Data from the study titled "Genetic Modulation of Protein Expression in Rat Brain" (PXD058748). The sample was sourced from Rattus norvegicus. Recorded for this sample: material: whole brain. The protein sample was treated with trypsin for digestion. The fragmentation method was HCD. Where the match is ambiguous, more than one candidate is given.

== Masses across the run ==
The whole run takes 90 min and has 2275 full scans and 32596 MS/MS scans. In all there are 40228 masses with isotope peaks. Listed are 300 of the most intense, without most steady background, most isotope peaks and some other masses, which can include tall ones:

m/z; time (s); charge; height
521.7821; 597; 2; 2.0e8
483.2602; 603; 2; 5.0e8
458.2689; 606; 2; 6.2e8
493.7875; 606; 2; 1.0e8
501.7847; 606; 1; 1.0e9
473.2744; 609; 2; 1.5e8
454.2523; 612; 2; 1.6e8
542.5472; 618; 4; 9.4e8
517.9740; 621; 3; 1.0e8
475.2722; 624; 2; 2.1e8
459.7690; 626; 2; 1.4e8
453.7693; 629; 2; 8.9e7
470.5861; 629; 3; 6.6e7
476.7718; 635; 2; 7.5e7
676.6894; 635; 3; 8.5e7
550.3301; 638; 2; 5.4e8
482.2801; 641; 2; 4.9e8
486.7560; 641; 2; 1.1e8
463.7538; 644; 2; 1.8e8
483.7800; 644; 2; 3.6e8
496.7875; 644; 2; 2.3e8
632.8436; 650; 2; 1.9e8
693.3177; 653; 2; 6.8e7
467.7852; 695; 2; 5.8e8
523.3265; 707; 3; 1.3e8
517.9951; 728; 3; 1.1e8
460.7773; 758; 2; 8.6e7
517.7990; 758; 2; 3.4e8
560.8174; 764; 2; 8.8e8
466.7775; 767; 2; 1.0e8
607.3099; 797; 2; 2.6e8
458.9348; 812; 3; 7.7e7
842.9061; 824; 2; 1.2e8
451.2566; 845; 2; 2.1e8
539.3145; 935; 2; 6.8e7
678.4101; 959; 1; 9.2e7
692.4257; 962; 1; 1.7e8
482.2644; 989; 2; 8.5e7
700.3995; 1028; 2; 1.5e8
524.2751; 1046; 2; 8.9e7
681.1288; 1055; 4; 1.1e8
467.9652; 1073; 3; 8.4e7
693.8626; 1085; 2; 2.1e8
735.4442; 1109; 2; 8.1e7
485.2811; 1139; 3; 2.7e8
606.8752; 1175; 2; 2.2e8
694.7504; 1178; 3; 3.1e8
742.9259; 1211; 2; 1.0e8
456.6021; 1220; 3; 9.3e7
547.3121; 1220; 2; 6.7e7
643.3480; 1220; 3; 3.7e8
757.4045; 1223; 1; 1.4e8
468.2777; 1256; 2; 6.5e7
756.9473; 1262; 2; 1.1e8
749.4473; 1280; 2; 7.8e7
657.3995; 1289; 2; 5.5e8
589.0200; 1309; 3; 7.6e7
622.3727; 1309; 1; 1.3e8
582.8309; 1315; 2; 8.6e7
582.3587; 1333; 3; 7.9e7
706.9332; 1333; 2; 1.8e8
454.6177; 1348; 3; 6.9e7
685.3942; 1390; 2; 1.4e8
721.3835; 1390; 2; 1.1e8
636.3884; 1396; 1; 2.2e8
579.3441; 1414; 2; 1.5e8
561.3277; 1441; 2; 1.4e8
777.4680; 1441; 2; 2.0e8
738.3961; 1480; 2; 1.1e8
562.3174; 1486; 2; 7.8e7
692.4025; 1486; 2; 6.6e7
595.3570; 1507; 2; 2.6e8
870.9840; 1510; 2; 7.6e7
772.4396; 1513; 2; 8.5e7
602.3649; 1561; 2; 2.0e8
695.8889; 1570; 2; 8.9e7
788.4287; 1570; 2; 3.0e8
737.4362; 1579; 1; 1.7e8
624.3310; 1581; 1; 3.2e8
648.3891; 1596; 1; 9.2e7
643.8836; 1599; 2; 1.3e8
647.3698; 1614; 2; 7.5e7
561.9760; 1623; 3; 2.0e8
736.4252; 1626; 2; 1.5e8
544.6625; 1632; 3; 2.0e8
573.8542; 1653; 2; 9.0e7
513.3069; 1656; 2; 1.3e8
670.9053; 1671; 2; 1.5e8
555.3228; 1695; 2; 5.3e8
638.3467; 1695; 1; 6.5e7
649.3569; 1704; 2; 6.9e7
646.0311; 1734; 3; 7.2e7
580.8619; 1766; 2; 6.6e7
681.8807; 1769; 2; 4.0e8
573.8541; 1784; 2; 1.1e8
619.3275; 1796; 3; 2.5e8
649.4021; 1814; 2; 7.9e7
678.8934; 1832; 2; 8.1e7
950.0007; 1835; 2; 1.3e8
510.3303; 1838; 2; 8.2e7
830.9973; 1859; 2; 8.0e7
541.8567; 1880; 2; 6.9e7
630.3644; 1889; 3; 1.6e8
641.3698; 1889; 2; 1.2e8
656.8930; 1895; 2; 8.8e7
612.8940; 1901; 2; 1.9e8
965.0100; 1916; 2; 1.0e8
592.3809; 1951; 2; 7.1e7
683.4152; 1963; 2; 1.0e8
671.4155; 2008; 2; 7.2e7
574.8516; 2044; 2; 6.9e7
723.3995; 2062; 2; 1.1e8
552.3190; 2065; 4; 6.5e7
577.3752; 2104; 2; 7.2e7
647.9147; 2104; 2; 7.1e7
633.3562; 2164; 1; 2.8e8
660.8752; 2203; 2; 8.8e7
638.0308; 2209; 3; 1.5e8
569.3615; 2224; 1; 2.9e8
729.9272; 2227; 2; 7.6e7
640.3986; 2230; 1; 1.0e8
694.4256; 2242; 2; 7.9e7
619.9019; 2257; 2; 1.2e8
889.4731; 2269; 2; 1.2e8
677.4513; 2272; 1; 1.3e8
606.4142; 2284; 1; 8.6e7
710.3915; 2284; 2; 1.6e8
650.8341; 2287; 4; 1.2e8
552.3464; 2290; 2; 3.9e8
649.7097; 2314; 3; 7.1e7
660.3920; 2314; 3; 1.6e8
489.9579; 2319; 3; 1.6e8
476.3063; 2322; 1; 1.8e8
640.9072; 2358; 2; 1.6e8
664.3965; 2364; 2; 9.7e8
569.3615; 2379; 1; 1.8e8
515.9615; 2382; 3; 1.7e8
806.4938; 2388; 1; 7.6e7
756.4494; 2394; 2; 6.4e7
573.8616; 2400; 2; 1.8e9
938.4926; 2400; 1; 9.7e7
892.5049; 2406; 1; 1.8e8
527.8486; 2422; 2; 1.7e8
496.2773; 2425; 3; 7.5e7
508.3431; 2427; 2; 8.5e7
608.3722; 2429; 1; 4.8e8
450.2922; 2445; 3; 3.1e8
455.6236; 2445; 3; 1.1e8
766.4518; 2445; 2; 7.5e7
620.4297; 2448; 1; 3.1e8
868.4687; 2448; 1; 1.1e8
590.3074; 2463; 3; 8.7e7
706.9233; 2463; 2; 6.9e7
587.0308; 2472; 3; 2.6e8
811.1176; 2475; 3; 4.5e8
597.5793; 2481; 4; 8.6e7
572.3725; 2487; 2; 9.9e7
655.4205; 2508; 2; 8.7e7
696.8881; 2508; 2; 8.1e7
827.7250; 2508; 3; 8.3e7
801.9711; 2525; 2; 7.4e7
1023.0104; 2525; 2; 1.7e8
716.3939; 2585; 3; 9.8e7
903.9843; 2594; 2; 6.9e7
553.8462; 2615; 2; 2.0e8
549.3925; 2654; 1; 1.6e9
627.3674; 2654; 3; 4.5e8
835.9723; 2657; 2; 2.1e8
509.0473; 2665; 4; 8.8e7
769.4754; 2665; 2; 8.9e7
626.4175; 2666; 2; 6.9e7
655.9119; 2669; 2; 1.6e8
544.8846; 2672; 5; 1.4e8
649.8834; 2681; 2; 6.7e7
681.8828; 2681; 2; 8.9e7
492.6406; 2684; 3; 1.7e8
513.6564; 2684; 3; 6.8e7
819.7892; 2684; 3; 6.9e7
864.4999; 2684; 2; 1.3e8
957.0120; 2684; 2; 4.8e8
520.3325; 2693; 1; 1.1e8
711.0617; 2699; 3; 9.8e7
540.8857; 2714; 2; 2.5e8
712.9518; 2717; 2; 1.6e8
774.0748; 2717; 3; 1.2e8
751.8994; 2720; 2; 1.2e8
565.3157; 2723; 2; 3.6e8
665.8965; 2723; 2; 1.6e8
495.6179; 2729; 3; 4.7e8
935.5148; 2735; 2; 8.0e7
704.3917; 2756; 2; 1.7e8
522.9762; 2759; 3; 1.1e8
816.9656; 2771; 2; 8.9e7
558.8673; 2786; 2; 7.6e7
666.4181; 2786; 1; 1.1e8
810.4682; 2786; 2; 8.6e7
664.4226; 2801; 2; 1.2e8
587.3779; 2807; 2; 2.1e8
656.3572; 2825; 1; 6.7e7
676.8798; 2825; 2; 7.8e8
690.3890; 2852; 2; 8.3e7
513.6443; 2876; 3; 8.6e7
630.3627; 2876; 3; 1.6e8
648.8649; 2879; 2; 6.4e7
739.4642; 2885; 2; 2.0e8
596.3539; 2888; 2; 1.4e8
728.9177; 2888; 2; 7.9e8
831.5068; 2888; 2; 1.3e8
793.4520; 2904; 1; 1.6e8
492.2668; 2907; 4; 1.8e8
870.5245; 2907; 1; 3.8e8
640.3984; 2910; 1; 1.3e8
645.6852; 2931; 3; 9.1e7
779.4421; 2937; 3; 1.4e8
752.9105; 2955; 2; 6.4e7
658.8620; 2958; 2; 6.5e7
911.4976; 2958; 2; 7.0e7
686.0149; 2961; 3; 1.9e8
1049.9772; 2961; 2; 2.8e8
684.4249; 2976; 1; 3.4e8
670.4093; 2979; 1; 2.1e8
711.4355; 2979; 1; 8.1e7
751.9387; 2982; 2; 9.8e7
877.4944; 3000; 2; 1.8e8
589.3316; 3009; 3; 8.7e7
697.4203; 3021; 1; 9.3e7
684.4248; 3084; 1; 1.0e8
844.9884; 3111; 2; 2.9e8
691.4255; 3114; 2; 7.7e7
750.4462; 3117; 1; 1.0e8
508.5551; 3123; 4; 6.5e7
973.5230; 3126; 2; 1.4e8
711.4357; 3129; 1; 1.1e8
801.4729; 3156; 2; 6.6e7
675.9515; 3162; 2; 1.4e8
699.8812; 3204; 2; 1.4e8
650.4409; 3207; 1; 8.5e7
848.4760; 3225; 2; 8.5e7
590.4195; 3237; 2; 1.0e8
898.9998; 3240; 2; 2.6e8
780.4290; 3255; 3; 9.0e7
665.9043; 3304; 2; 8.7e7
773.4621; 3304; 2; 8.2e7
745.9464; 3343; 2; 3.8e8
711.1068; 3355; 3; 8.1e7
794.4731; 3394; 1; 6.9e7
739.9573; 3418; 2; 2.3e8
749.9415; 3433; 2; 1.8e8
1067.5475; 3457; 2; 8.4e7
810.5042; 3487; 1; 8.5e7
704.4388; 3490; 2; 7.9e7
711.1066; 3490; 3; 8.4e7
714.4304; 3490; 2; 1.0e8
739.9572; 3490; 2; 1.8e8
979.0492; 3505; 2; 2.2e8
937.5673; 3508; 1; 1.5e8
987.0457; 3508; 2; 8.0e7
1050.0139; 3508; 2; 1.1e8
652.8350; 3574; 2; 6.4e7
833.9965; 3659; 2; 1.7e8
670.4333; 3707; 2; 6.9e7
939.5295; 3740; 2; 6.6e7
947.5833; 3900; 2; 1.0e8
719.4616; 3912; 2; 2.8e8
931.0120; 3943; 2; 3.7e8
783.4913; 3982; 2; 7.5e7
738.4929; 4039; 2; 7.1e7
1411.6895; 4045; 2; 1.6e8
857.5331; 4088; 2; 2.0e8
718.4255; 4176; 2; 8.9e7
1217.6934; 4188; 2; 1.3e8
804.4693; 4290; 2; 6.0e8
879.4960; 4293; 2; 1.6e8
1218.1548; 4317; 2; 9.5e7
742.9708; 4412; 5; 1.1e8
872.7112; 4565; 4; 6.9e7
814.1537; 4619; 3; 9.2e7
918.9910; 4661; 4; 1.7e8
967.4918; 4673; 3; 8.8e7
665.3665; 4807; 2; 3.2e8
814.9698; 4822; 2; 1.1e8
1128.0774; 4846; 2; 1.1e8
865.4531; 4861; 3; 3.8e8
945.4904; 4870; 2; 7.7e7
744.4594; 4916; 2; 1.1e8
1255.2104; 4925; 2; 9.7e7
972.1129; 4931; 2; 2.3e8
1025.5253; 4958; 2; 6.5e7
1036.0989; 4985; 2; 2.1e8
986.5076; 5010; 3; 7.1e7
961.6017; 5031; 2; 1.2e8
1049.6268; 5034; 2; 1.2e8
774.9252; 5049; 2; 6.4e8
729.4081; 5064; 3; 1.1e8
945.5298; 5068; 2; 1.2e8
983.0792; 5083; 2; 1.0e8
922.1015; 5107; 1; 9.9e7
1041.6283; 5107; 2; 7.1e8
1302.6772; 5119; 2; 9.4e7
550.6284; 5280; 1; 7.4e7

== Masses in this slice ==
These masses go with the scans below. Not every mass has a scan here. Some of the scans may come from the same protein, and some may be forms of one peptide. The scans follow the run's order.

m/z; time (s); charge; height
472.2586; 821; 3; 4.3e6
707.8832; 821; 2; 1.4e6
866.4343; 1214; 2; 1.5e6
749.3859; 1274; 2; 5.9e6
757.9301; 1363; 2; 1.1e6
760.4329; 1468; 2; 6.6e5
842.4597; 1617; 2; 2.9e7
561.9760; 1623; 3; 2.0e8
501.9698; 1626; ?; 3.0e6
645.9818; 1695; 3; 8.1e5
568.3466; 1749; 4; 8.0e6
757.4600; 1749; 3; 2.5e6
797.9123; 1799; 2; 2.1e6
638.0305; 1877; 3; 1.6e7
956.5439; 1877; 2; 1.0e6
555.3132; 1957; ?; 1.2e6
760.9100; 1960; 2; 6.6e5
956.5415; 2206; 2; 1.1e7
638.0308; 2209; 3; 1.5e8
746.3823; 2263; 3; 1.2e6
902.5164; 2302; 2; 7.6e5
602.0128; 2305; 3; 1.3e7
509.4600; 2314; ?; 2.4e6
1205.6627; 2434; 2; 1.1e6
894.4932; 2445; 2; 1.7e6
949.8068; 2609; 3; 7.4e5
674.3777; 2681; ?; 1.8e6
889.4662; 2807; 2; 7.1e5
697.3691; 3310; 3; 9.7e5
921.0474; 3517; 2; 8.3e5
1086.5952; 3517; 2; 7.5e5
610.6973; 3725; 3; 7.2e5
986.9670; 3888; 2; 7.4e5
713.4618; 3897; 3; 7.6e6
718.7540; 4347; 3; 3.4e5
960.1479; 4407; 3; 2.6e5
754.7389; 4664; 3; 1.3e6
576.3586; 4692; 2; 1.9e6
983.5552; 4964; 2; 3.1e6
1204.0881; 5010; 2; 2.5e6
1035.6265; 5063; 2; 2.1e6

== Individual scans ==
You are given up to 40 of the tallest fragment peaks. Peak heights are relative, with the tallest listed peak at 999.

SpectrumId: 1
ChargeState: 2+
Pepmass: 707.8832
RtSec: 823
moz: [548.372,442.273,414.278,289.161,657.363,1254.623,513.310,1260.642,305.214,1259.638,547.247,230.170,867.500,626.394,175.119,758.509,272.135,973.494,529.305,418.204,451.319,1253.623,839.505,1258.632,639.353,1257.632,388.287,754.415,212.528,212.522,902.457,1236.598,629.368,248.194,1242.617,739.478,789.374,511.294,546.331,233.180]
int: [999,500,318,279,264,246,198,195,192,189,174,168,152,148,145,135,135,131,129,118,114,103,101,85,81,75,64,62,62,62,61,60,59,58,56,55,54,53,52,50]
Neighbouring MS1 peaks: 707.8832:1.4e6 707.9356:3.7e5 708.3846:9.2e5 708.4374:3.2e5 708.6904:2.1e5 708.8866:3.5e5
Assignment: [TMTpro]-HALLEEENR (99%)
Source protein: Plexin-B2 (Plxnb2, A6K7K6)
Peak identities: y1 at 175.119; y2-17 at 272.135; y2 at 289.161; cleaved tag at 305.214; a1 at 414.278; y3 at 418.204; b1 at 442.273; b2 at 513.310; y4 at 547.247; b3 at 626.394; b4 at 739.478; y6 at 789.374; y7 at 902.457; y8 at 973.494

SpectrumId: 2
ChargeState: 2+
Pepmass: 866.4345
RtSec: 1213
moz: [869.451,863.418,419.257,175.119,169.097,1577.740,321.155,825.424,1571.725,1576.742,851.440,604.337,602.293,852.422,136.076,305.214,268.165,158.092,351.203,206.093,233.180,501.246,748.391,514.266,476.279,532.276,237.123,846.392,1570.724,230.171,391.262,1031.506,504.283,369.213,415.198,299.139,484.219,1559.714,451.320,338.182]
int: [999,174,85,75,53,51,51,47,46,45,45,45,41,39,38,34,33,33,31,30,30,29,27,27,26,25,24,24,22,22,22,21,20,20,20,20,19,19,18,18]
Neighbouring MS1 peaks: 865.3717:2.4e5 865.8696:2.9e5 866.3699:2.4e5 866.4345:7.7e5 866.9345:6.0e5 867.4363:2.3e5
Assignment: [TMTpro]-NGQGSDPAVTYYR (99%)
Source protein: Cytochrome b5 type B (Cyb5b, P04166)
Peak identities: imm Y at 136.076; y1-17 at 158.092; internal PA at 169.097; y1 at 175.119; internal PAV at 268.165; cleaved tag at 305.214; y2-17 at 321.155; y2 at 338.182; internal PAVT at 369.213; a1 at 391.262; b1 at 419.257; b2 at 476.279; y3-17 at 484.219; y3 at 501.246; internal PAVTY at 532.276; y4 at 602.293; b3 at 604.337; b5 at 748.391; b6-17 at 846.392; y7-18 at 851.440; y7-17 at 852.422; b6 at 863.418; y7 at 869.451; b8 at 1031.506

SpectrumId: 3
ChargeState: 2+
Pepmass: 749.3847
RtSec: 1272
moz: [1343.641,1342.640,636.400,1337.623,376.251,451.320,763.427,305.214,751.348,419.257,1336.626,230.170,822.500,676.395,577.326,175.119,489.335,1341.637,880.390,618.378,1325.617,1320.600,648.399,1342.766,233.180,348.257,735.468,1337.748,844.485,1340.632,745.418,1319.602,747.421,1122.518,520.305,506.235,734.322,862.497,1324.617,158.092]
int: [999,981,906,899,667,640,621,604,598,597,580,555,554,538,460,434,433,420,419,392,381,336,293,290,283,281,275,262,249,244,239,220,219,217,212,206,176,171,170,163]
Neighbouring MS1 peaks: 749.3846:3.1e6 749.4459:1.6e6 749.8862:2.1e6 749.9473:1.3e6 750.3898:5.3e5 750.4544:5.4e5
Assignment: [TMTpro]-ALEENNNFSR (99%)
Source protein: Stathmin-3 (Stmn3, A0A0G2K8P5)
Peak identities: y1-17 at 158.092; y1 at 175.119; cleaved tag at 305.214; a1 at 348.257; b1 at 376.251; b2 at 489.335; y4-17 at 506.235; b3 at 618.378; y6-17 at 734.322; b4 at 747.421; y6 at 751.348; y7 at 880.390; y9 at 1122.518
Probably co-isolated: [TMTpro]-NTGVSVGQK[TMTpro] (2+), giving y1 at 451.320; b2 at 520.305; b3 at 577.326; y3 at 636.400; b4 at 676.395; y4 at 735.468; b5 at 763.427; y5 at 822.500; b6 at 862.497

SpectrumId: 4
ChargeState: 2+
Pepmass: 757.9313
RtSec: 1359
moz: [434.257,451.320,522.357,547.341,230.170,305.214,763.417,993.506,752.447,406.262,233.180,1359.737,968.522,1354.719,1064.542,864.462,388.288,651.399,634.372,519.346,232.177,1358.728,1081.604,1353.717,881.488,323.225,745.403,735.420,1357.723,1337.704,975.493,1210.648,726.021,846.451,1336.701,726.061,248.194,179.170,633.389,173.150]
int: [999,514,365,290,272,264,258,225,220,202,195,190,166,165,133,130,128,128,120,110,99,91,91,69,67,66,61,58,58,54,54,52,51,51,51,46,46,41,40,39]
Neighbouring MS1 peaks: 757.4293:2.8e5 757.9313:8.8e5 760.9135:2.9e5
Assignment: [TMTpro]-EISETEAK[TMTpro] (99%)
Source protein: Transcription factor binding to IGHM enhancer 3 (Tfe3, D3ZAW6)
Peak identities: cleaved tag at 305.214; a1 at 406.262; b1 at 434.257; y1 at 451.320; a2 at 519.346; y2 at 522.357; b2 at 547.341; y3-18 at 633.389; b3 at 634.372; y3 at 651.399; y4-17 at 735.420; b4-18 at 745.403; y4 at 752.447; b4 at 763.417; b5-18 at 846.451; b5 at 864.462; y5 at 881.488; y6 at 968.522; b6-18 at 975.493; b6 at 993.506; b7 at 1064.542; y7 at 1081.604

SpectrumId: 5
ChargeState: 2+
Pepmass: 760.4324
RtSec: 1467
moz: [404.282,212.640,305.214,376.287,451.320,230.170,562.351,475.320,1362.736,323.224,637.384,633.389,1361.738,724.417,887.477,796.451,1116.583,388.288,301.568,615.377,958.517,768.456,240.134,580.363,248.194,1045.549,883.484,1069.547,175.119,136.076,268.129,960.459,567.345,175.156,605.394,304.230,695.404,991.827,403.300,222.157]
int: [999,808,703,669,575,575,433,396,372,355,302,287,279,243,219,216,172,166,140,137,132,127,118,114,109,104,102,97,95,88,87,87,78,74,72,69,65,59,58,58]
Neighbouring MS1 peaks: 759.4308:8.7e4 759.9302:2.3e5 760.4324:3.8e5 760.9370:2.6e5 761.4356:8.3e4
Assignment: [TMTpro]-VASAYSGEK[TMTpro] (99%)
Source protein: Protein bassoon (Bsn, O88778)
Peak identities: imm Y at 136.076; cleaved tag at 305.214; a1 at 376.287; b1 at 404.282; y1 at 451.320; b2 at 475.320; b3 at 562.351; y2 at 580.363; a4 at 605.394; b4-18 at 615.377; b4 at 633.389; y3 at 637.384; y4 at 724.417; a5 at 768.456; b5 at 796.451; b6 at 883.484; y5 at 887.477; y6 at 958.517; y7 at 1045.549; b8 at 1069.547; y8 at 1116.583

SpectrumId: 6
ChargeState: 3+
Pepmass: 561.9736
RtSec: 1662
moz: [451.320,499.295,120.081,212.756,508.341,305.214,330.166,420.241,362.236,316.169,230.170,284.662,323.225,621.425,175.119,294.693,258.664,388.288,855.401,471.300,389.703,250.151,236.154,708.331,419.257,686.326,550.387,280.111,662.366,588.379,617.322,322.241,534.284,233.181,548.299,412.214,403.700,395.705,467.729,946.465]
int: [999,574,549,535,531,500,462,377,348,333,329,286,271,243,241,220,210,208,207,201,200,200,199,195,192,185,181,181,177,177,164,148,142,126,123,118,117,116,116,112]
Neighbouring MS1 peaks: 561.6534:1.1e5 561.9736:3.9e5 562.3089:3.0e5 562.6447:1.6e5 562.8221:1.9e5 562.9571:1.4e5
Assignment: [TMTpro]-GHC[Carbamidomethyl]FQELGK[TMTpro] (99%)
Source protein: Cytochrome P450 4X1 (Cyp4x1, Q8K4D6)
Peak identities: imm F at 120.081; b2^2+ at 250.151; cleaved tag at 305.214; b3^2+ at 330.166; b1 at 362.236; b4^2+ at 403.700; y1 at 451.320; b5^2+ at 467.729; a2 at 471.300; b2 at 499.295; y2 at 508.341; y3 at 621.425

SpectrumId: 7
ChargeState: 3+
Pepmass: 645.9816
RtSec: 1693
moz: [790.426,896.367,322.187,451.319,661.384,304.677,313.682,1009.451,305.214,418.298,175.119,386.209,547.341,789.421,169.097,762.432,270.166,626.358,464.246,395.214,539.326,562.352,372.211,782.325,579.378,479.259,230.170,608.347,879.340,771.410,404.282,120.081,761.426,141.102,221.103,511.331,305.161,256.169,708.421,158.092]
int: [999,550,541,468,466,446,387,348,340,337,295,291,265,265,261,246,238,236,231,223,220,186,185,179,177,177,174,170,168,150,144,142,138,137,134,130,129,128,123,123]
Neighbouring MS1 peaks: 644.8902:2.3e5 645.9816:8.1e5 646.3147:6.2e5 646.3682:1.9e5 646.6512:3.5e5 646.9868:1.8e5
Assignment: [TMTpro]-LENEHLNNC[Carbamidomethyl]GEFR (99%)
Source protein: Solute carrier family 53 member 1 (Xpr1, A0A8I6GL93)
Peak identities: imm F at 120.081; y1-17 at 158.092; y1 at 175.119; y2-17 at 305.161; cleaved tag at 305.214; y2 at 322.187; b1 at 418.298; b5^2+ at 464.246; b2 at 547.341; b3 at 661.384; a4 at 762.432; y6 at 782.325; b4 at 790.426; y7-17 at 879.340; y7 at 896.367; y8 at 1009.451

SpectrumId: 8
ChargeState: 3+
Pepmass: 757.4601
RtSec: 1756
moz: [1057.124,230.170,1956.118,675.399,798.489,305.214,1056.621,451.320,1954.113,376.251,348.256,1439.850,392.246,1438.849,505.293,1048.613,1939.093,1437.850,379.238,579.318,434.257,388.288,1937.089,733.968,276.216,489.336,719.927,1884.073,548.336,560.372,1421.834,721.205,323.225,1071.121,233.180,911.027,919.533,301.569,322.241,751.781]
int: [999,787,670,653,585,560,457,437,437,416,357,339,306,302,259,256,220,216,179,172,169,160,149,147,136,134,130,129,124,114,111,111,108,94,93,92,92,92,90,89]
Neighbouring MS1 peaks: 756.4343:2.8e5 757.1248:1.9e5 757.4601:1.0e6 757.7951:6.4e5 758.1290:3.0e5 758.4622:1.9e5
Assignment: [TMTpro]-ALADEREAVQK[TMTpro]K[TMTpro] (99%)
Source protein: Spectrin beta chain (Sptbn1, A6JQC5)
Peak identities: cleaved tag at 305.214; a1 at 348.256; b1 at 376.251; y1 at 451.320; b2 at 489.336; b3 at 560.372; b4 at 675.399; y7^2+ at 733.968; prec-17^3+ at 751.781; y8^2+ at 798.489

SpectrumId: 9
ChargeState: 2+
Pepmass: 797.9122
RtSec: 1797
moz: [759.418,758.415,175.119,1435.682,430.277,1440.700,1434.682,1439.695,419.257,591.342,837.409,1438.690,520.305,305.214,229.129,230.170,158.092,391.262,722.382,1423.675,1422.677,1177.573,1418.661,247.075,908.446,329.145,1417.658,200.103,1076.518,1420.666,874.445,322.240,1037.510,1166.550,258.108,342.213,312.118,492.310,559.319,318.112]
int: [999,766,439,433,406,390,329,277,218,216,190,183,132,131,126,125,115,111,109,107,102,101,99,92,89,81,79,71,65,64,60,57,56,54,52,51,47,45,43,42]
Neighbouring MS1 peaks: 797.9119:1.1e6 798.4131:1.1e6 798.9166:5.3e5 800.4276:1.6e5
Assignment: [TMTpro]-NTAMDAQEALAR (99%)
Source protein: Arginine/serine-rich coiled-coil protein 2 (Rsrc2, Q5PQR4)
Peak identities: y1-17 at 158.092; y1 at 175.119; internal AQ at 200.103; y2-17 at 229.129; internal MD at 247.075; internal QE at 258.108; cleaved tag at 305.214; internal AMD at 318.112; internal AQE at 329.145; y3-17 at 342.213; a1 at 391.262; b1 at 419.257; y4 at 430.277; a2 at 492.310; b2 at 520.305; y5 at 559.319; b3 at 591.342; b4 at 722.382; y7 at 758.415; b5 at 837.409; b6 at 908.446

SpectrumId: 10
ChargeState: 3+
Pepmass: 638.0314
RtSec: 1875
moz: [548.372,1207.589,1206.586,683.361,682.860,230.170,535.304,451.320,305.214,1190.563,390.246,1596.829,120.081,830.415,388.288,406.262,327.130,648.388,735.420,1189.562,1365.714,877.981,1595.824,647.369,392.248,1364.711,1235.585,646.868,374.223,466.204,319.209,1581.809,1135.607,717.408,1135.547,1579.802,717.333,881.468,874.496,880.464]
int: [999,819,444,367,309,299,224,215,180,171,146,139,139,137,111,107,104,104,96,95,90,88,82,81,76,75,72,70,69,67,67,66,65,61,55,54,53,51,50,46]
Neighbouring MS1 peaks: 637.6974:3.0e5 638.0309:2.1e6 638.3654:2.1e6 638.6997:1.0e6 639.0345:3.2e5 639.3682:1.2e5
Assignment: [TMTpro]-TEISFRPNDPK[TMTpro] (99%)
Source protein: Sodium/potassium-transporting ATPase subunit beta-1 (Atp1b1, P07340)
Peak identities: imm F at 120.081; cleaved tag at 305.214; internal PND at 327.130; b1 at 406.262; y1 at 451.320; b2 at 535.304; y2 at 548.372; b3 at 648.388; b9^2+ at 682.860; b9^2+ isotope at 683.361; b4-18 at 717.408; b4 at 735.420; y5 at 874.496; b9 at 1364.711; b9 isotope at 1365.714

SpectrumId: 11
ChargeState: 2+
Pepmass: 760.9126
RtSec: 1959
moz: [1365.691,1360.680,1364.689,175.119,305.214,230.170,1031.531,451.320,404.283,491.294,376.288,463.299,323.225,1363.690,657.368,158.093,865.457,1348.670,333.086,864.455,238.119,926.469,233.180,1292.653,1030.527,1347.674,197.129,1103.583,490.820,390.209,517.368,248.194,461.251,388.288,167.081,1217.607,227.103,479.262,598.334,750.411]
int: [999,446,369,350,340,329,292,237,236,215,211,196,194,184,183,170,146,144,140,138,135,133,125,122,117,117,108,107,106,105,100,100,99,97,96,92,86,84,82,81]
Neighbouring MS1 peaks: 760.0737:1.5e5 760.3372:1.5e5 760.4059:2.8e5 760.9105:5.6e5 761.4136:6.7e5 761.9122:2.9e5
Assignment: [TMTpro]-WSTANPSAVAGR (90%)
Source protein: CLIP-associating protein 2 (Clasp2, Q99JD4)
Peak identities: y1-17 at 158.093; y1 at 175.119; cleaved tag at 305.214; a1 at 463.299; b1 at 491.294; y7 at 657.368; b4 at 750.411; b5 at 864.455; b5 isotope at 865.457; y10-17 at 926.469; y11 at 1030.527

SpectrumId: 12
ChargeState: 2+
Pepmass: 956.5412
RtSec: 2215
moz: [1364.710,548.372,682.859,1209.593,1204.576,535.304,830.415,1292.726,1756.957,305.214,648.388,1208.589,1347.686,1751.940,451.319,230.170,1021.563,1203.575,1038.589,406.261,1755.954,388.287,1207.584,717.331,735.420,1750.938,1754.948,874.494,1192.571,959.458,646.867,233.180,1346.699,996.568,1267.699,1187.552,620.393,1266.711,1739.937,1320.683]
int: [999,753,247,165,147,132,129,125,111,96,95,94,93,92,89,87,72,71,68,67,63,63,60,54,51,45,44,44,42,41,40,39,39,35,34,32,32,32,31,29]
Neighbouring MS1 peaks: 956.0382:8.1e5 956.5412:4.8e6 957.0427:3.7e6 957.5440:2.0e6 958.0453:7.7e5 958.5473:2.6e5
The same neutral mass as scan 10, at another charge, but 6 min later. The peaks in common include that scan's b2, b3, b4, b9, b9^2+, y1, y2 and y5.
Assignment: [TMTpro]-TEISFRPNDPK[TMTpro] (99%)
Source protein: Sodium/potassium-transporting ATPase subunit beta-1 (Atp1b1, P07340)
Peak identities: cleaved tag at 305.214; b1 at 406.261; y1 at 451.319; b2 at 535.304; y2 at 548.372; a3 at 620.393; b3 at 648.388; b9^2+ at 682.859; b4 at 735.420; y5 at 874.494; b6-17 at 1021.563; b6 at 1038.589; b9-18 at 1346.699; b9-17 at 1347.686; b9 at 1364.710

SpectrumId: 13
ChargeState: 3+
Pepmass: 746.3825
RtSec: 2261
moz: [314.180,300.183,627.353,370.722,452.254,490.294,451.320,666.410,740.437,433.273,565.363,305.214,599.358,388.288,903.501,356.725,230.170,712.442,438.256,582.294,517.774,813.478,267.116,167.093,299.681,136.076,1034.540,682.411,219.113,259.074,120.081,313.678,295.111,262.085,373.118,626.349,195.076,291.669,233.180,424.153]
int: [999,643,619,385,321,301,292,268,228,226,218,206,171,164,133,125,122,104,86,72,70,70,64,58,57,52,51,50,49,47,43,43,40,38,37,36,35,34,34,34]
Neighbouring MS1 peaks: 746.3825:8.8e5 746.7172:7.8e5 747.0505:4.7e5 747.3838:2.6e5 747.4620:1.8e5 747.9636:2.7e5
Assignment: [TMTpro]-QGHIYMEM[Oxidation]NFTNK[TMTpro] (99%)
Source protein: AP-2 complex subunit beta (Ap2b1, P62944)
Peak identities: imm F at 120.081; imm Y at 136.076; internal M[Oxidation]N at 262.085; internal YM-28 at 267.116; internal YM at 295.111; cleaved tag at 305.214; b3^2+ at 314.180; b4^2+ at 370.722; internal YME at 424.153; b1 at 433.273; y1 at 451.320; b5^2+ at 452.254; b2 at 490.294; b6^2+ at 517.774; y2 at 565.363; b7^2+ at 582.294; a3 at 599.358; b3 at 627.353; y3 at 666.410; a4 at 712.442; b4 at 740.437; y4 at 813.478; b5 at 903.501; b6 at 1034.540

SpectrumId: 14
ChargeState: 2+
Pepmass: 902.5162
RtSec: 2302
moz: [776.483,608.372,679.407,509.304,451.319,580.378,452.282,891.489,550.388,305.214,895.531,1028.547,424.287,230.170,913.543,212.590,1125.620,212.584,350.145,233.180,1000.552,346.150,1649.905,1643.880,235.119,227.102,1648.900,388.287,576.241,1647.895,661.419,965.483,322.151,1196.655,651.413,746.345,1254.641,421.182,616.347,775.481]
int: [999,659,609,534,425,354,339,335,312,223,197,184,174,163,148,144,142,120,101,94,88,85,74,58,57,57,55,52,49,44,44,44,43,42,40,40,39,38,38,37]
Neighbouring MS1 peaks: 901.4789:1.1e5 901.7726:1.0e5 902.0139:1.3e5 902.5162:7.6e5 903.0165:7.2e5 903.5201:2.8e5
Assignment: [TMTpro]-FGVAPDHPEVK[TMTpro] (99%)
Source protein: NADPH:adrenodoxin oxidoreductase, mitochondrial (Fdxr, P56522)
Peak identities: internal PE at 227.102; internal HP at 235.119; cleaved tag at 305.214; internal PDH at 350.145; internal APDH at 421.182; a1 at 424.287; y1 at 451.319; b1 at 452.282; b2 at 509.304; y2 at 550.388; internal PDHPE at 576.241; a3 at 580.378; b3 at 608.372; a4 at 651.413; y3-18 at 661.419; b4 at 679.407; y4 at 776.483; b6 at 891.489; y5-18 at 895.531; y5 at 913.543; a7 at 1000.552; b7 at 1028.547; y8 at 1196.655; b9 at 1254.641

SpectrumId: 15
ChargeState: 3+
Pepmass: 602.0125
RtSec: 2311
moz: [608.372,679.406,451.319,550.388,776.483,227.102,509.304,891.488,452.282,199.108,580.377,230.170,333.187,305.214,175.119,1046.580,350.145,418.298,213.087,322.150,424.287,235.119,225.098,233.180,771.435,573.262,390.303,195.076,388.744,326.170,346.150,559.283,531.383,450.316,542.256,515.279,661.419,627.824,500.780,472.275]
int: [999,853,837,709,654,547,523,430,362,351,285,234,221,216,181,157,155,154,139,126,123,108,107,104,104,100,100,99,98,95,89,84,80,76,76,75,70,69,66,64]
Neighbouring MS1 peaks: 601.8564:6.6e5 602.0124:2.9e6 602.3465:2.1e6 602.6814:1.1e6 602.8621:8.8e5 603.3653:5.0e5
The same neutral mass as scan 14, in a different charge state and at about the same time. The peaks in common include that scan's b1, b2, b3, b4, b6, y1, y2 and y4.
Assignment: [TMTpro]-FGVAPDHPEVK[TMTpro] (99%)
Source protein: NADPH:adrenodoxin oxidoreductase, mitochondrial (Fdxr, P56522)
Peak identities: internal PE-28 at 199.108; internal PD at 213.087; internal PE at 227.102; internal HP at 235.119; cleaved tag at 305.214; internal PEV at 326.170; internal PDH at 350.145; y4^2+ at 388.744; a1 at 424.287; y1 at 451.319; b1 at 452.282; b2 at 509.304; y2 at 550.388; a3 at 580.377; b3 at 608.372; b9^2+ at 627.824; y3-18 at 661.419; b4 at 679.406; y4 at 776.483; b6 at 891.488

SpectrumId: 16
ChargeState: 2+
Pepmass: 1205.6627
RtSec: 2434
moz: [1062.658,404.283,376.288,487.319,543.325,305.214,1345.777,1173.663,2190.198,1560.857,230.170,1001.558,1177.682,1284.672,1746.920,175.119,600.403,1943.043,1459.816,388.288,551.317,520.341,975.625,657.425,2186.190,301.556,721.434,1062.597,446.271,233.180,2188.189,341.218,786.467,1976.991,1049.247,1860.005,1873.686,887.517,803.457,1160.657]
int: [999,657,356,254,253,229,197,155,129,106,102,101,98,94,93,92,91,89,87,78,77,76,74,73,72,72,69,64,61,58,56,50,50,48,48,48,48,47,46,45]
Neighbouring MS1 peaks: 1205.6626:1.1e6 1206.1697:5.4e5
Assignment: [TMTpro]-VM[Oxidation]LGETNPADSK[TMTpro]PGTIR (99%)
Source protein: Nucleoside diphosphate kinase B (Nme2, P19804) (or a close relative)
Peak identities: y1 at 175.119; cleaved tag at 305.214; a1 at 376.288; b1 at 404.283; y4 at 446.271; b2-64 at 487.319; internal SK[TMTpro] at 520.341; y5 at 543.325; b2 at 551.317; b3-64 at 600.403; b4-64 at 657.425; b5-64 at 786.467; internal PADSK[TMTpro] at 803.457; b6-64 at 887.517; y6 at 975.625; b7-64 at 1001.558; y7 at 1062.658; y8-17 at 1160.657; prec-64^2+ at 1173.663; y8 at 1177.682; b10-64 at 1284.672; y10 at 1345.777; y11 at 1459.816; y12 at 1560.857; y14 at 1746.920; y15 at 1860.005; y16-64 at 1943.043

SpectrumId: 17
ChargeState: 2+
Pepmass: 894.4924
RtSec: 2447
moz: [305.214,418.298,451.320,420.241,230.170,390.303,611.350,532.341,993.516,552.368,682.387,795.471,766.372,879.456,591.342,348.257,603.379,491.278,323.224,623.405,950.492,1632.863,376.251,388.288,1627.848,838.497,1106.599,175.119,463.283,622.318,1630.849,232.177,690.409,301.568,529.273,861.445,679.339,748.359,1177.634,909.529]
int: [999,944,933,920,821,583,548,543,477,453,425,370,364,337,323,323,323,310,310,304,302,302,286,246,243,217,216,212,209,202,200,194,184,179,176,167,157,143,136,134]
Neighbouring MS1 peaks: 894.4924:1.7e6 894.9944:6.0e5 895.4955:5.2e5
Assignment: [TMTpro]-INASTSDLAC[Carbamidomethyl]K[TMTpro] (99%)
Source protein: Netrin receptor UNC5A (Unc5a, O08721)
Peak identities: cleaved tag at 305.214; a1 at 390.303; b1 at 418.298; y1 at 451.320; b2 at 532.341; b3 at 603.379; y2 at 611.350; y3 at 682.387; b4 at 690.409; y4 at 795.471; b7 at 993.516; b8 at 1106.599; b9 at 1177.634

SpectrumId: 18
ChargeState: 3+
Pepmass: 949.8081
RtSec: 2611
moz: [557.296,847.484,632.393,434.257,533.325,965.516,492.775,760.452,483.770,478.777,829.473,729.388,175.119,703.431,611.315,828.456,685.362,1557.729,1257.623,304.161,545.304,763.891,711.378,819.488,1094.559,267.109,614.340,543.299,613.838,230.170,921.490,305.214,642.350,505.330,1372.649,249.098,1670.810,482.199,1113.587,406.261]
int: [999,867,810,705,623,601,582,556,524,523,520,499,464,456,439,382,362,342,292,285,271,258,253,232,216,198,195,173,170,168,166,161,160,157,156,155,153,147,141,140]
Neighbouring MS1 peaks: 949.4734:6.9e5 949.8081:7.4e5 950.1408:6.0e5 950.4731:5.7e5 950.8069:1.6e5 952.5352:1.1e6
Assignment: [TMTpro]-EVVAGSHELGQDYEHVTM[Oxidation]LQER (90%)
Source protein: Spectrin beta chain (Sptbn1, A6JQC5)
Peak identities: y1 at 175.119; internal HE-18 at 249.098; internal HE at 267.109; y2 at 304.161; cleaved tag at 305.214; a1 at 406.261; b1 at 434.257; b7-18^2+ at 483.770; b7^2+ at 492.775; a2 at 505.330; b2 at 533.325; y4 at 545.304; b8^2+ at 557.296; b9^2+ at 613.838; b9^2+ isotope at 614.340; b3 at 632.393; b10^2+ at 642.350; b4 at 703.431; y6-64 at 729.388; b5 at 760.452; b12^2+ at 763.891; a6 at 819.488; y7-64 at 828.456; b6-18 at 829.473; b6 at 847.484; y8-64 at 965.516; y9-64 at 1094.559; b8 at 1113.587; y10-64 at 1257.623; y11-64 at 1372.649; y13-64 at 1557.729; y14-64 at 1670.810

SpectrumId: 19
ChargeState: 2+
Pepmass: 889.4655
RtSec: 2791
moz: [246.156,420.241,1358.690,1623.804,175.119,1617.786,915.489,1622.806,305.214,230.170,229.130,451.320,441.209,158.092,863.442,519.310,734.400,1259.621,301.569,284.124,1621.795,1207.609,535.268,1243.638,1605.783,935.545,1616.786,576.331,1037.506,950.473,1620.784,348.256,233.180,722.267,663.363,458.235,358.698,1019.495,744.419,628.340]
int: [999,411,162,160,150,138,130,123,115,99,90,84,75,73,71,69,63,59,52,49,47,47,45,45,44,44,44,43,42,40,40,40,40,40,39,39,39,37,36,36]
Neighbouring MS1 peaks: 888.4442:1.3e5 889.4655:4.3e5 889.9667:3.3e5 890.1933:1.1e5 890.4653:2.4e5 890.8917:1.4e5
Assignment: [TMTpro]-DVGSAESSLGLPDAR (99%)
Source protein: TBC1 domain family member 12 (Tbc1d12, M0R7T9)
Peak identities: y1-17 at 158.092; y1 at 175.119; y2-17 at 229.130; y2 at 246.156; internal PDA at 284.124; cleaved tag at 305.214; b1 at 420.241; y4-17 at 441.209; y4 at 458.235; b2 at 519.310; b3 at 576.331; y6 at 628.340; b4 at 663.363; b5 at 734.400; b6 at 863.442; y9 at 915.489; b7 at 950.473; b8-18 at 1019.495; b8 at 1037.506; b10 at 1207.609; y13 at 1259.621; y14 at 1358.690

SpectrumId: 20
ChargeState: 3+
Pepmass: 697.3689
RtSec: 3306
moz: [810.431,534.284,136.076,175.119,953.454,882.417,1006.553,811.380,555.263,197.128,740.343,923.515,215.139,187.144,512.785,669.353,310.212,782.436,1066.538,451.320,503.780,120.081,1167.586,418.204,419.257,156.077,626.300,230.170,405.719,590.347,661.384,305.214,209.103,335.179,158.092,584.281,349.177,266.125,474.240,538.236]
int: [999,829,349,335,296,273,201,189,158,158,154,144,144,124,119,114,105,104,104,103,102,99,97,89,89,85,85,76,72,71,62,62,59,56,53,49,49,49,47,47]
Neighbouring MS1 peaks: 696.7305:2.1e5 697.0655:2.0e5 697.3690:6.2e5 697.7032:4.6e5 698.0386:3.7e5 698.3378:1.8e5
Assignment: [TMTpro]-NDYLLTLAAANAHQDR (99%)
Source protein: F-BAR and double SH3 domains protein 2 (Fchsd2, A0A0G2K219)
Peak identities: imm Y at 136.076; y1-17 at 158.092; y1 at 175.119; internal LT-28 at 187.144; internal LT-18 at 197.128; internal AH at 209.103; internal LT at 215.139; internal HQ at 266.125; cleaved tag at 305.214; y3 at 418.204; b1 at 419.257; b2 at 534.284; y4-17 at 538.236; y4 at 555.263; y5 at 626.300; a3 at 669.353; y6 at 740.343; a4 at 782.436; b4 at 810.431; y7 at 811.380; y8 at 882.417; b5 at 923.515; y9 at 953.454; b6-18 at 1006.553; y10 at 1066.538; y11 at 1167.586

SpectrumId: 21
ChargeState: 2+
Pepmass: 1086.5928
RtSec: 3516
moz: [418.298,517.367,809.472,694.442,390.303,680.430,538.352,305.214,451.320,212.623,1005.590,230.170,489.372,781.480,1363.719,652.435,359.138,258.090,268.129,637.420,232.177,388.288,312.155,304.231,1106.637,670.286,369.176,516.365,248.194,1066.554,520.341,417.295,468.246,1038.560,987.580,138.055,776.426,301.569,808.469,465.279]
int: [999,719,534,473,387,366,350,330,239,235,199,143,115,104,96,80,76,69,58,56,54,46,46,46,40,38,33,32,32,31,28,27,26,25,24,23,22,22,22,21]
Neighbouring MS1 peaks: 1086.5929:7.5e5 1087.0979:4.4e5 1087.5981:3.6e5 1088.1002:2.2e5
Assignment: [TMTpro]-LVYEPC[Carbamidomethyl]TPVDGVSK[TMTpro] (99%)
Source protein: Sidekick cell adhesion molecule 2 (Sdk2, A0A0G2K999)
Peak identities: internal PC[Carbamidomethyl] at 258.090; cleaved tag at 305.214; internal PVD at 312.155; internal PC[Carbamidomethyl]T at 359.138; internal PVDG at 369.176; a1 at 390.303; b1 at 418.298; y1 at 451.320; internal PVDGV at 468.246; a2 at 489.372; b2 at 517.367; y2-18 at 520.341; y2 at 538.352; y3 at 637.420; a3 at 652.435; internal PC[Carbamidomethyl]TPVD at 670.286; b3 at 680.430; y4 at 694.442; a4 at 781.480; b4 at 809.472; y7-18 at 987.580; y7 at 1005.590; a6 at 1038.560; b6 at 1066.554; y8 at 1106.637; b9 at 1363.719

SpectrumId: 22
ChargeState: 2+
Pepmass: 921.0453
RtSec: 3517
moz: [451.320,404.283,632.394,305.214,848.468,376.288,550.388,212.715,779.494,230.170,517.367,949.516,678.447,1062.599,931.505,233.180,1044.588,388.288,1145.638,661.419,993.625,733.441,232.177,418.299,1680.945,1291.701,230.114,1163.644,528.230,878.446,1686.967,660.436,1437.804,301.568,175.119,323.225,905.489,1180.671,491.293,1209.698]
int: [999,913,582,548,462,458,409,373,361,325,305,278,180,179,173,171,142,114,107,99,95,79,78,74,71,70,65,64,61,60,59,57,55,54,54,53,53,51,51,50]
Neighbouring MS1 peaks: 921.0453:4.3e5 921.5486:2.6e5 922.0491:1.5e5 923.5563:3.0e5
Assignment: [TMTpro]-VLDTDTITQVK[TMTpro] (99%)
Source protein: Plexin-B3 (Plxnb3, D3ZLH5)
Peak identities: internal TQ at 230.114; cleaved tag at 305.214; a1 at 376.288; b1 at 404.283; y1 at 451.320; b2 at 517.367; y2 at 550.388; b3 at 632.394; y3-18 at 660.436; y3-17 at 661.419; y3 at 678.447; b4 at 733.441; y4 at 779.494; b5 at 848.468; b6-18 at 931.505; b6 at 949.516; y6 at 993.625; b7-18 at 1044.588; b7 at 1062.599; b8-18 at 1145.638; b8 at 1163.644; y8 at 1209.698; b9 at 1291.701; y10 at 1437.804

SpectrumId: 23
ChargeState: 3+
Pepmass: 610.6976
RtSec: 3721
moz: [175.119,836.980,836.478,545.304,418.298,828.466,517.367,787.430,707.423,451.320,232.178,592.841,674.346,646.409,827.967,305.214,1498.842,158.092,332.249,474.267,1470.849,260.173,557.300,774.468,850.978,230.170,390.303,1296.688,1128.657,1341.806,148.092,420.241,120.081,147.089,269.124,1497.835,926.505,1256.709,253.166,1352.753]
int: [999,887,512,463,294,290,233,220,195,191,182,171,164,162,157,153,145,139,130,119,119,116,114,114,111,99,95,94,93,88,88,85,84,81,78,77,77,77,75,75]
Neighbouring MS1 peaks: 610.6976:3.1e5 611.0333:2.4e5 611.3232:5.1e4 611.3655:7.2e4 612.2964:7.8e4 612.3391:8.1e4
Assignment: [TMTpro]-LVEQLRIEAGIER (99%)
Source protein: Guanine nucleotide-binding protein G(I)/G(S)/G(O) subunit gamma-7 (Gng7, P43425)
Peak identities: y1-17 at 158.092; y1 at 175.119; cleaved tag at 305.214; a1 at 390.303; b1 at 418.298; y4 at 474.267; b2 at 517.367; y5 at 545.304; y10^2+ at 592.841; b3 at 646.409; y6 at 674.346; b10^2+ at 707.423; b4 at 774.468; y7 at 787.430; y8-17 at 926.505; y11-17 at 1296.688

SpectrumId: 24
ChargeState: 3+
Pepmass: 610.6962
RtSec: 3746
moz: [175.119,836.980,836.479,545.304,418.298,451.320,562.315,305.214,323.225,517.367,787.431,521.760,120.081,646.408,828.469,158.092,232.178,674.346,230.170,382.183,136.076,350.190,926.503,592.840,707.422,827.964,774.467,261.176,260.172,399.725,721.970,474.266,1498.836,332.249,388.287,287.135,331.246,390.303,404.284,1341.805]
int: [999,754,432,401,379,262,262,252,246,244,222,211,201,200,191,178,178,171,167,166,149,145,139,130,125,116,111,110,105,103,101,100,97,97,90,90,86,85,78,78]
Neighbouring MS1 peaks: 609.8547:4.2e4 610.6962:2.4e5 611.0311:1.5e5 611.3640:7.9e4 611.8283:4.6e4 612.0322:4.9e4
The same precursor as scan 23 and at about the same time. Shared peaks include scan 23's b4, b10^2+, y1, y4, y5, y6, y7 and y10^2+.
Assignment: [TMTpro]-LVEQLRIEAGIER (99%)
Source protein: Guanine nucleotide-binding protein G(I)/G(S)/G(O) subunit gamma-7 (Gng7, P43425)
Peak identities: y1-17 at 158.092; y1 at 175.119; y2-17 at 287.135; cleaved tag at 305.214; a1 at 390.303; b1 at 418.298; y4 at 474.266; b2 at 517.367; y5 at 545.304; y10^2+ at 592.840; b3 at 646.408; y6 at 674.346; b10^2+ at 707.422; b4 at 774.467; y7 at 787.431; y8-17 at 926.503

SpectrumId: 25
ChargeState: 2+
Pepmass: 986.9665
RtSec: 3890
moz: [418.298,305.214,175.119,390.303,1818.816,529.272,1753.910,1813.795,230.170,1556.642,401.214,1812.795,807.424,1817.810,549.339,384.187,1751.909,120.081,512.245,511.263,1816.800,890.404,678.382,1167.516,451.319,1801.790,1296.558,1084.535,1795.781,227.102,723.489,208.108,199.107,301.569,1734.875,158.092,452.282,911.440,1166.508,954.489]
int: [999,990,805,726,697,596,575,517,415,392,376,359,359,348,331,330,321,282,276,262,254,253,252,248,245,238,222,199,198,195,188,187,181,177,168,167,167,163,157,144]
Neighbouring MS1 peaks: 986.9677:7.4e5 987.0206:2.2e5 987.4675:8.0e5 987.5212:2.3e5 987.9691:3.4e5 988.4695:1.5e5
Assignment: [TMTpro]-IMEEFEMTEQPER (99%)
Source protein: Protein OSCP1 (Oscp1, Q4QQS3)
Peak identities: imm F at 120.081; y1-17 at 158.092; y1 at 175.119; internal PE-28 at 199.107; internal PE at 227.102; cleaved tag at 305.214; y3-17 at 384.187; a1 at 390.303; y3 at 401.214; b1 at 418.298; y4-18 at 511.263; y4-17 at 512.245; y4 at 529.272; b2 at 549.339; b3 at 678.382; b4 at 807.424; y7 at 890.404; b5 at 954.489; y9 at 1166.508

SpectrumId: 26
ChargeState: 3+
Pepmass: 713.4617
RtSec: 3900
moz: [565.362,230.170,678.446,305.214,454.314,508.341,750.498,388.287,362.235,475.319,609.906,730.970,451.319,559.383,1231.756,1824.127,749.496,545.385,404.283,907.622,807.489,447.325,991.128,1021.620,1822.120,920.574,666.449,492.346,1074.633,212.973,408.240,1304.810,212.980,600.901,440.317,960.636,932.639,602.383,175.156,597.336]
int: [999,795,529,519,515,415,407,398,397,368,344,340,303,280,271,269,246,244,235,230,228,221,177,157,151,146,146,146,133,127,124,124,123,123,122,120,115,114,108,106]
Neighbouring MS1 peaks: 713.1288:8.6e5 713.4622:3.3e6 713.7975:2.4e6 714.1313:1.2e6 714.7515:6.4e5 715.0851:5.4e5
Assignment: [TMTpro]-GIK[TMTpro]PITLELGGK[TMTpro] (99%)
Source protein: 4-trimethylaminobutyraldehyde dehydrogenase (Aldh9a1, Q9JLJ3)
Peak identities: cleaved tag at 305.214; b1 at 362.235; a2 at 447.325; y1 at 451.319; b3^2+ at 454.314; b2 at 475.319; y2 at 508.341; b5^2+ at 559.383; y3 at 565.362; b6-18^2+ at 600.901; b6^2+ at 609.906; b7^2+ at 666.449; y4 at 678.446; b8^2+ at 730.970; y5 at 807.489; b3 at 907.622; y6 at 920.574; y7 at 1021.620; y9 at 1231.756

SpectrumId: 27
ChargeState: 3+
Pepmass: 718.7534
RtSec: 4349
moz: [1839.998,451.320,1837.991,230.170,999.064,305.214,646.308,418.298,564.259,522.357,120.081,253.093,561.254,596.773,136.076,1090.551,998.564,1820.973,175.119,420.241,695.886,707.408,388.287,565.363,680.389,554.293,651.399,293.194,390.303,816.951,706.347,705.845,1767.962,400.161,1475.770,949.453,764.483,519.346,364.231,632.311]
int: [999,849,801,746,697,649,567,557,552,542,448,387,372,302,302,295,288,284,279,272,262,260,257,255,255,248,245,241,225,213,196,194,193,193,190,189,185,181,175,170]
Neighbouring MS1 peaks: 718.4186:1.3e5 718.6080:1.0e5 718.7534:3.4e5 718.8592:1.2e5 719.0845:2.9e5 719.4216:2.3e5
Assignment: [TMTpro]-LTGMERDLVAIEAK[TMTpro] (99%)
Source protein: Spectrin beta chain (Sptbn1, A6JQC5)
Peak identities: cleaved tag at 305.214; a1 at 390.303; b1 at 418.298; y1 at 451.320; b2 at 519.346; y2 at 522.357; b7^2+ at 554.293; y3 at 651.399; b10^2+ at 695.886; b4 at 707.408; y4 at 764.483; b12^2+ at 816.951; b7-17 at 1090.551

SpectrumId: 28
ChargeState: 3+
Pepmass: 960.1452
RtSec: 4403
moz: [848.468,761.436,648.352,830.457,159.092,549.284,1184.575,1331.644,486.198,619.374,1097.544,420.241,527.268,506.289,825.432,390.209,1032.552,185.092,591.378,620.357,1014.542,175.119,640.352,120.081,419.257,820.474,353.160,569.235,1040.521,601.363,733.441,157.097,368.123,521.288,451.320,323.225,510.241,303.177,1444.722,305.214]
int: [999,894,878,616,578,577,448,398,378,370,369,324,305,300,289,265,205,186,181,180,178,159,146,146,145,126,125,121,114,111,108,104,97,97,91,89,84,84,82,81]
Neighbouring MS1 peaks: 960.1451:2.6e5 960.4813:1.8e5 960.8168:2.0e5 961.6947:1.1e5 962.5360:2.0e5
Assignment: [TMTpro]-DEVLSPSWDTLFSGSQGQLHSGAR (99%)
Source protein: Collagen alpha-1(XVIII) chain (Col18a1, A0A8I6GLR1)
Peak identities: imm F at 120.081; internal SP-28 at 157.097; imm W at 159.092; y1 at 175.119; internal SP at 185.092; y3 at 303.177; cleaved tag at 305.214; y4 at 390.209; b1 at 420.241; internal PSWD at 486.198; y5-17 at 510.241; a2 at 521.288; y5 at 527.268; b2 at 549.284; a3 at 620.357; y6 at 640.352; b3 at 648.352; a4 at 733.441; b4 at 761.436; a5 at 820.474; y8 at 825.432; b5-18 at 830.457; b5 at 848.468; b7-18 at 1014.542; b7 at 1032.552; y10 at 1040.521; y11 at 1097.544; y12 at 1184.575; y13 at 1331.644; y14 at 1444.722

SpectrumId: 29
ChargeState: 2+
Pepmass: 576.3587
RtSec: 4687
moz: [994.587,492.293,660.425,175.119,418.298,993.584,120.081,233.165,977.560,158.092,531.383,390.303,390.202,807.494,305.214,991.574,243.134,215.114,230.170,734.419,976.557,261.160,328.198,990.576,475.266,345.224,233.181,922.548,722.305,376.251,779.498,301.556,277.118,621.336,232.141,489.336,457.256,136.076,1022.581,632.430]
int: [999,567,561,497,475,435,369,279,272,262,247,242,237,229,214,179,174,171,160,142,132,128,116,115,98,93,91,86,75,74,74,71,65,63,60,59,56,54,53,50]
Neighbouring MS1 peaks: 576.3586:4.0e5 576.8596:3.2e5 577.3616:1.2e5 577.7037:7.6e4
Assignment: [TMTpro]-ILEFLGR (45%) or [TMTpro]-LLEFIGR (45%)
Source protein: Sulfotransferase 1A1 (Sult1a1, P17988)
Peak identities (top candidate): imm F at 120.081; y1-17 at 158.092; y1 at 175.119; y2-17 at 215.114; y2 at 232.141; internal FL-28 at 233.165; internal LE at 243.134; internal FL at 261.160; internal EF at 277.118; cleaved tag at 305.214; y3-17 at 328.198; y3 at 345.224; internal LEF at 390.202; a1 at 390.303; b1 at 418.298; y4-17 at 475.266; y4 at 492.293; b2 at 531.383; y5 at 621.336; a3 at 632.430; b3 at 660.425; y6 at 734.419; a4 at 779.498; b4 at 807.494

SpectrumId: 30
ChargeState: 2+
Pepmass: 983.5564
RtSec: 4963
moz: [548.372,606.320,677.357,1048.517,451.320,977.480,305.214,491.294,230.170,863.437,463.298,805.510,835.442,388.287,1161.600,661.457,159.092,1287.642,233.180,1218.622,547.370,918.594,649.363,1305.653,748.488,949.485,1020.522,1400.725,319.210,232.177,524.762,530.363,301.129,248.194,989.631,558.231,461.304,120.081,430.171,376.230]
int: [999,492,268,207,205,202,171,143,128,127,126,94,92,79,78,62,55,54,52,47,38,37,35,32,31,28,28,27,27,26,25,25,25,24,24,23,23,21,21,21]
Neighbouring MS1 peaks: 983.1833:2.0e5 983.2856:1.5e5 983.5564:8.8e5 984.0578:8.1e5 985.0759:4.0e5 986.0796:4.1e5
Assignment: [TMTpro]-WDAWNALGSLPK[TMTpro] (99%)
Source protein: Enoyl-CoA delta isomerase 2 (Eci2, Q5XIC0)
Peak identities: imm W at 159.092; internal WN at 301.129; cleaved tag at 305.214; y1 at 451.320; a1 at 463.298; b1 at 491.294; y2-18 at 530.363; y2 at 548.372; b2 at 606.320; a3 at 649.363; y3 at 661.457; b3 at 677.357; y4 at 748.488; y5 at 805.510; a4 at 835.442; b4 at 863.437; y6 at 918.594; a5 at 949.485; b5 at 977.480; y7 at 989.631; a6 at 1020.522; b6 at 1048.517; b7 at 1161.600; b8 at 1218.622; b9-18 at 1287.642; b9 at 1305.653; b10-18 at 1400.725

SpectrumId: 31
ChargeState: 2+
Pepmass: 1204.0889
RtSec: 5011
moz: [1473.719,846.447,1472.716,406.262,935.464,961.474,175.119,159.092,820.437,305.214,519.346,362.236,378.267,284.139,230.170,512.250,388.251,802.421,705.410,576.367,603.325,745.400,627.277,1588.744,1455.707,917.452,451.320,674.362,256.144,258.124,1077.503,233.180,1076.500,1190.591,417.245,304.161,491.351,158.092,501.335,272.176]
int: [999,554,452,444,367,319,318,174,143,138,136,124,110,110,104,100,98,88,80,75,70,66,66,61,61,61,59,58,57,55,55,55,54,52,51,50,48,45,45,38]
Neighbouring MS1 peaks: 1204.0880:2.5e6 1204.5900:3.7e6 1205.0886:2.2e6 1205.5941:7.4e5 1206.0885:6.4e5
Assignment: [TMTpro]-TLGEDDPWLDDTAAWIER (99%)
Source protein: U4/U6.U5 tri-snRNP-associated protein 1 (Sart1, Q5XIW8)
Peak identities: y1-17 at 158.092; imm W at 159.092; y1 at 175.119; internal PW-28 at 256.144; internal AW at 258.124; internal PW at 284.139; y2 at 304.161; cleaved tag at 305.214; a1 at 378.267; b1 at 406.262; y3 at 417.245; a2 at 491.351; b2-18 at 501.335; internal DPWL at 512.250; b2 at 519.346; b3 at 576.367; y4 at 603.325; internal PWLDD at 627.277; y5 at 674.362; b4 at 705.410; y6 at 745.400; b5-18 at 802.421; b5 at 820.437; y7 at 846.447; b6-18 at 917.452; b6 at 935.464; y8 at 961.474; y9 at 1076.500; y9 isotope at 1077.503; y12 at 1472.716

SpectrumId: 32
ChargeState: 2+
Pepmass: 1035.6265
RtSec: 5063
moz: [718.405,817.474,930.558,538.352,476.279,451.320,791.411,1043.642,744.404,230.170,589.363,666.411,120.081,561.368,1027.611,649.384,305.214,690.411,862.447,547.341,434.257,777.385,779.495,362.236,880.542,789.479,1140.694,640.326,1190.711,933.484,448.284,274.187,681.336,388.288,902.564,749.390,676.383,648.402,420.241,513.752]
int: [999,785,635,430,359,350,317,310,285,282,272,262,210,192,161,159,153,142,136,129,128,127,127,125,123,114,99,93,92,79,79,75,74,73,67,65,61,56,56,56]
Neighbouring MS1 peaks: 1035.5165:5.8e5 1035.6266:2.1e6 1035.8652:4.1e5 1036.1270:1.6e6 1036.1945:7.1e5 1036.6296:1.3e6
Assignment: [TMTpro]-GNLEVLLFTIQSK[TMTpro] (99%)
Source protein: Spectrin beta chain (Sptbn1, A6JQC5)
Peak identities: imm F at 120.081; cleaved tag at 305.214; b1 at 362.236; a2 at 448.284; y1 at 451.320; b2 at 476.279; y2 at 538.352; a3 at 561.368; b3 at 589.363; y3-18 at 648.402; y3-17 at 649.384; y3 at 666.411; a4 at 690.411; b4 at 718.405; y4 at 779.495; y11-17^2+ at 789.479; b5 at 817.474; y5 at 880.542; a6 at 902.564; b6 at 930.558; y6 at 1027.611; b7 at 1043.642; y7 at 1140.694; b8 at 1190.711

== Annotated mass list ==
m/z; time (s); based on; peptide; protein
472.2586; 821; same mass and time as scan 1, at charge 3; [TMTpro]-HALLEEENR; Plxnb2
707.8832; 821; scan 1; [TMTpro]-HALLEEENR; Plxnb2
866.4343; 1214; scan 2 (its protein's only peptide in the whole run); [TMTpro]-NGQGSDPAVTYYR; Cyb5b (rests on one peptide)
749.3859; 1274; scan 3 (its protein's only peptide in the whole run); [TMTpro]-ALEENNNFSR; Stmn3 (rests on one peptide)
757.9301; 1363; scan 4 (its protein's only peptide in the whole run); [TMTpro]-EISETEAK[TMTpro]; Tfe3 (rests on one peptide)
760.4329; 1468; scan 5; [TMTpro]-VASAYSGEK[TMTpro]; Bsn
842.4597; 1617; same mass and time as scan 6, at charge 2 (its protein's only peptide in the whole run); [TMTpro]-GHC[Carbamidomethyl]FQELGK[TMTpro]; Cyp4x1 (rests on one peptide)
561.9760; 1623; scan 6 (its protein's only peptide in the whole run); [TMTpro]-GHC[Carbamidomethyl]FQELGK[TMTpro]; Cyp4x1 (rests on one peptide)
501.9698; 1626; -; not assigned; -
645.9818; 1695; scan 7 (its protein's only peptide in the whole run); [TMTpro]-LENEHLNNC[Carbamidomethyl]GEFR; Xpr1 (rests on one peptide)
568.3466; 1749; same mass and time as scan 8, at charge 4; [TMTpro]-ALADEREAVQK[TMTpro]K[TMTpro]; Sptbn1
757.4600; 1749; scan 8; [TMTpro]-ALADEREAVQK[TMTpro]K[TMTpro]; Sptbn1
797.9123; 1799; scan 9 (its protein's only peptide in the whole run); [TMTpro]-NTAMDAQEALAR; Rsrc2 (rests on one peptide)
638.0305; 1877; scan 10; [TMTpro]-TEISFRPNDPK[TMTpro]; Atp1b1
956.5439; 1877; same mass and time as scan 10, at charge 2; [TMTpro]-TEISFRPNDPK[TMTpro]; Atp1b1
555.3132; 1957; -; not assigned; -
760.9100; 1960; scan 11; [TMTpro]-WSTANPSAVAGR; Clasp2
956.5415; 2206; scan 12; [TMTpro]-TEISFRPNDPK[TMTpro]; Atp1b1
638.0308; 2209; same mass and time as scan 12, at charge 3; [TMTpro]-TEISFRPNDPK[TMTpro]; Atp1b1
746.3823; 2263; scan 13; [TMTpro]-QGHIYMEM[Oxidation]NFTNK[TMTpro]; Ap2b1
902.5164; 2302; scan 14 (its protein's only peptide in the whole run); [TMTpro]-FGVAPDHPEVK[TMTpro]; Fdxr (rests on one peptide)
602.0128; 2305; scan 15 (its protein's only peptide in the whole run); [TMTpro]-FGVAPDHPEVK[TMTpro]; Fdxr (rests on one peptide)
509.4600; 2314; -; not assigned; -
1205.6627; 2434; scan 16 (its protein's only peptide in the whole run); [TMTpro]-VM[Oxidation]LGETNPADSK[TMTpro]PGTIR; Nme2 (or a close relative) (rests on one peptide)
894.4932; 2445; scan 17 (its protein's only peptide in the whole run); [TMTpro]-INASTSDLAC[Carbamidomethyl]K[TMTpro]; Unc5a (rests on one peptide)
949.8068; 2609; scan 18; [TMTpro]-EVVAGSHELGQDYEHVTM[Oxidation]LQER; Sptbn1
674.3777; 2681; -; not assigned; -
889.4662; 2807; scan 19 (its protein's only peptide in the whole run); [TMTpro]-DVGSAESSLGLPDAR; Tbc1d12 (rests on one peptide)
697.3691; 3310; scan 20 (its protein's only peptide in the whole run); [TMTpro]-NDYLLTLAAANAHQDR; Fchsd2 (rests on one peptide)
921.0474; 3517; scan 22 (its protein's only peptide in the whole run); [TMTpro]-VLDTDTITQVK[TMTpro]; Plxnb3 (rests on one peptide)
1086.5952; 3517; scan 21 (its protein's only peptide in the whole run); [TMTpro]-LVYEPC[Carbamidomethyl]TPVDGVSK[TMTpro]; Sdk2 (rests on one peptide)
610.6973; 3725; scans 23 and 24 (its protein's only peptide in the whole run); [TMTpro]-LVEQLRIEAGIER; Gng7 (rests on one peptide)
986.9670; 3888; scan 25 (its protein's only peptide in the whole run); [TMTpro]-IMEEFEMTEQPER; Oscp1 (rests on one peptide)
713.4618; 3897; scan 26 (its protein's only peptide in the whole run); [TMTpro]-GIK[TMTpro]PITLELGGK[TMTpro]; Aldh9a1 (rests on one peptide)
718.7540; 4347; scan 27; [TMTpro]-LTGMERDLVAIEAK[TMTpro]; Sptbn1
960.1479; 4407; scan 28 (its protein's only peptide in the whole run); [TMTpro]-DEVLSPSWDTLFSGSQGQLHSGAR; Col18a1 (rests on one peptide)
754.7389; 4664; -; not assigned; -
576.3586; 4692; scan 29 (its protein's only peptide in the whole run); [TMTpro]-ILEFLGR (I or L uncertain); Sult1a1 (rests on one peptide)
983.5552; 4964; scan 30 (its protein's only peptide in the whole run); [TMTpro]-WDAWNALGSLPK[TMTpro]; Eci2 (rests on one peptide)
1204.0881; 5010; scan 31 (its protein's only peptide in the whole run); [TMTpro]-TLGEDDPWLDDTAAWIER; Sart1 (rests on one peptide)
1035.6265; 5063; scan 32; [TMTpro]-GNLEVLLFTIQSK[TMTpro]; Sptbn1

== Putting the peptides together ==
- Scans 8, 18, 27 and 32: 4 peptides of Spectrin beta chain (Sptbn1, A6JQC5). These scans cover residues 47-58, 360-372, 998-1011 and 1718-1739 of its 2363 residues.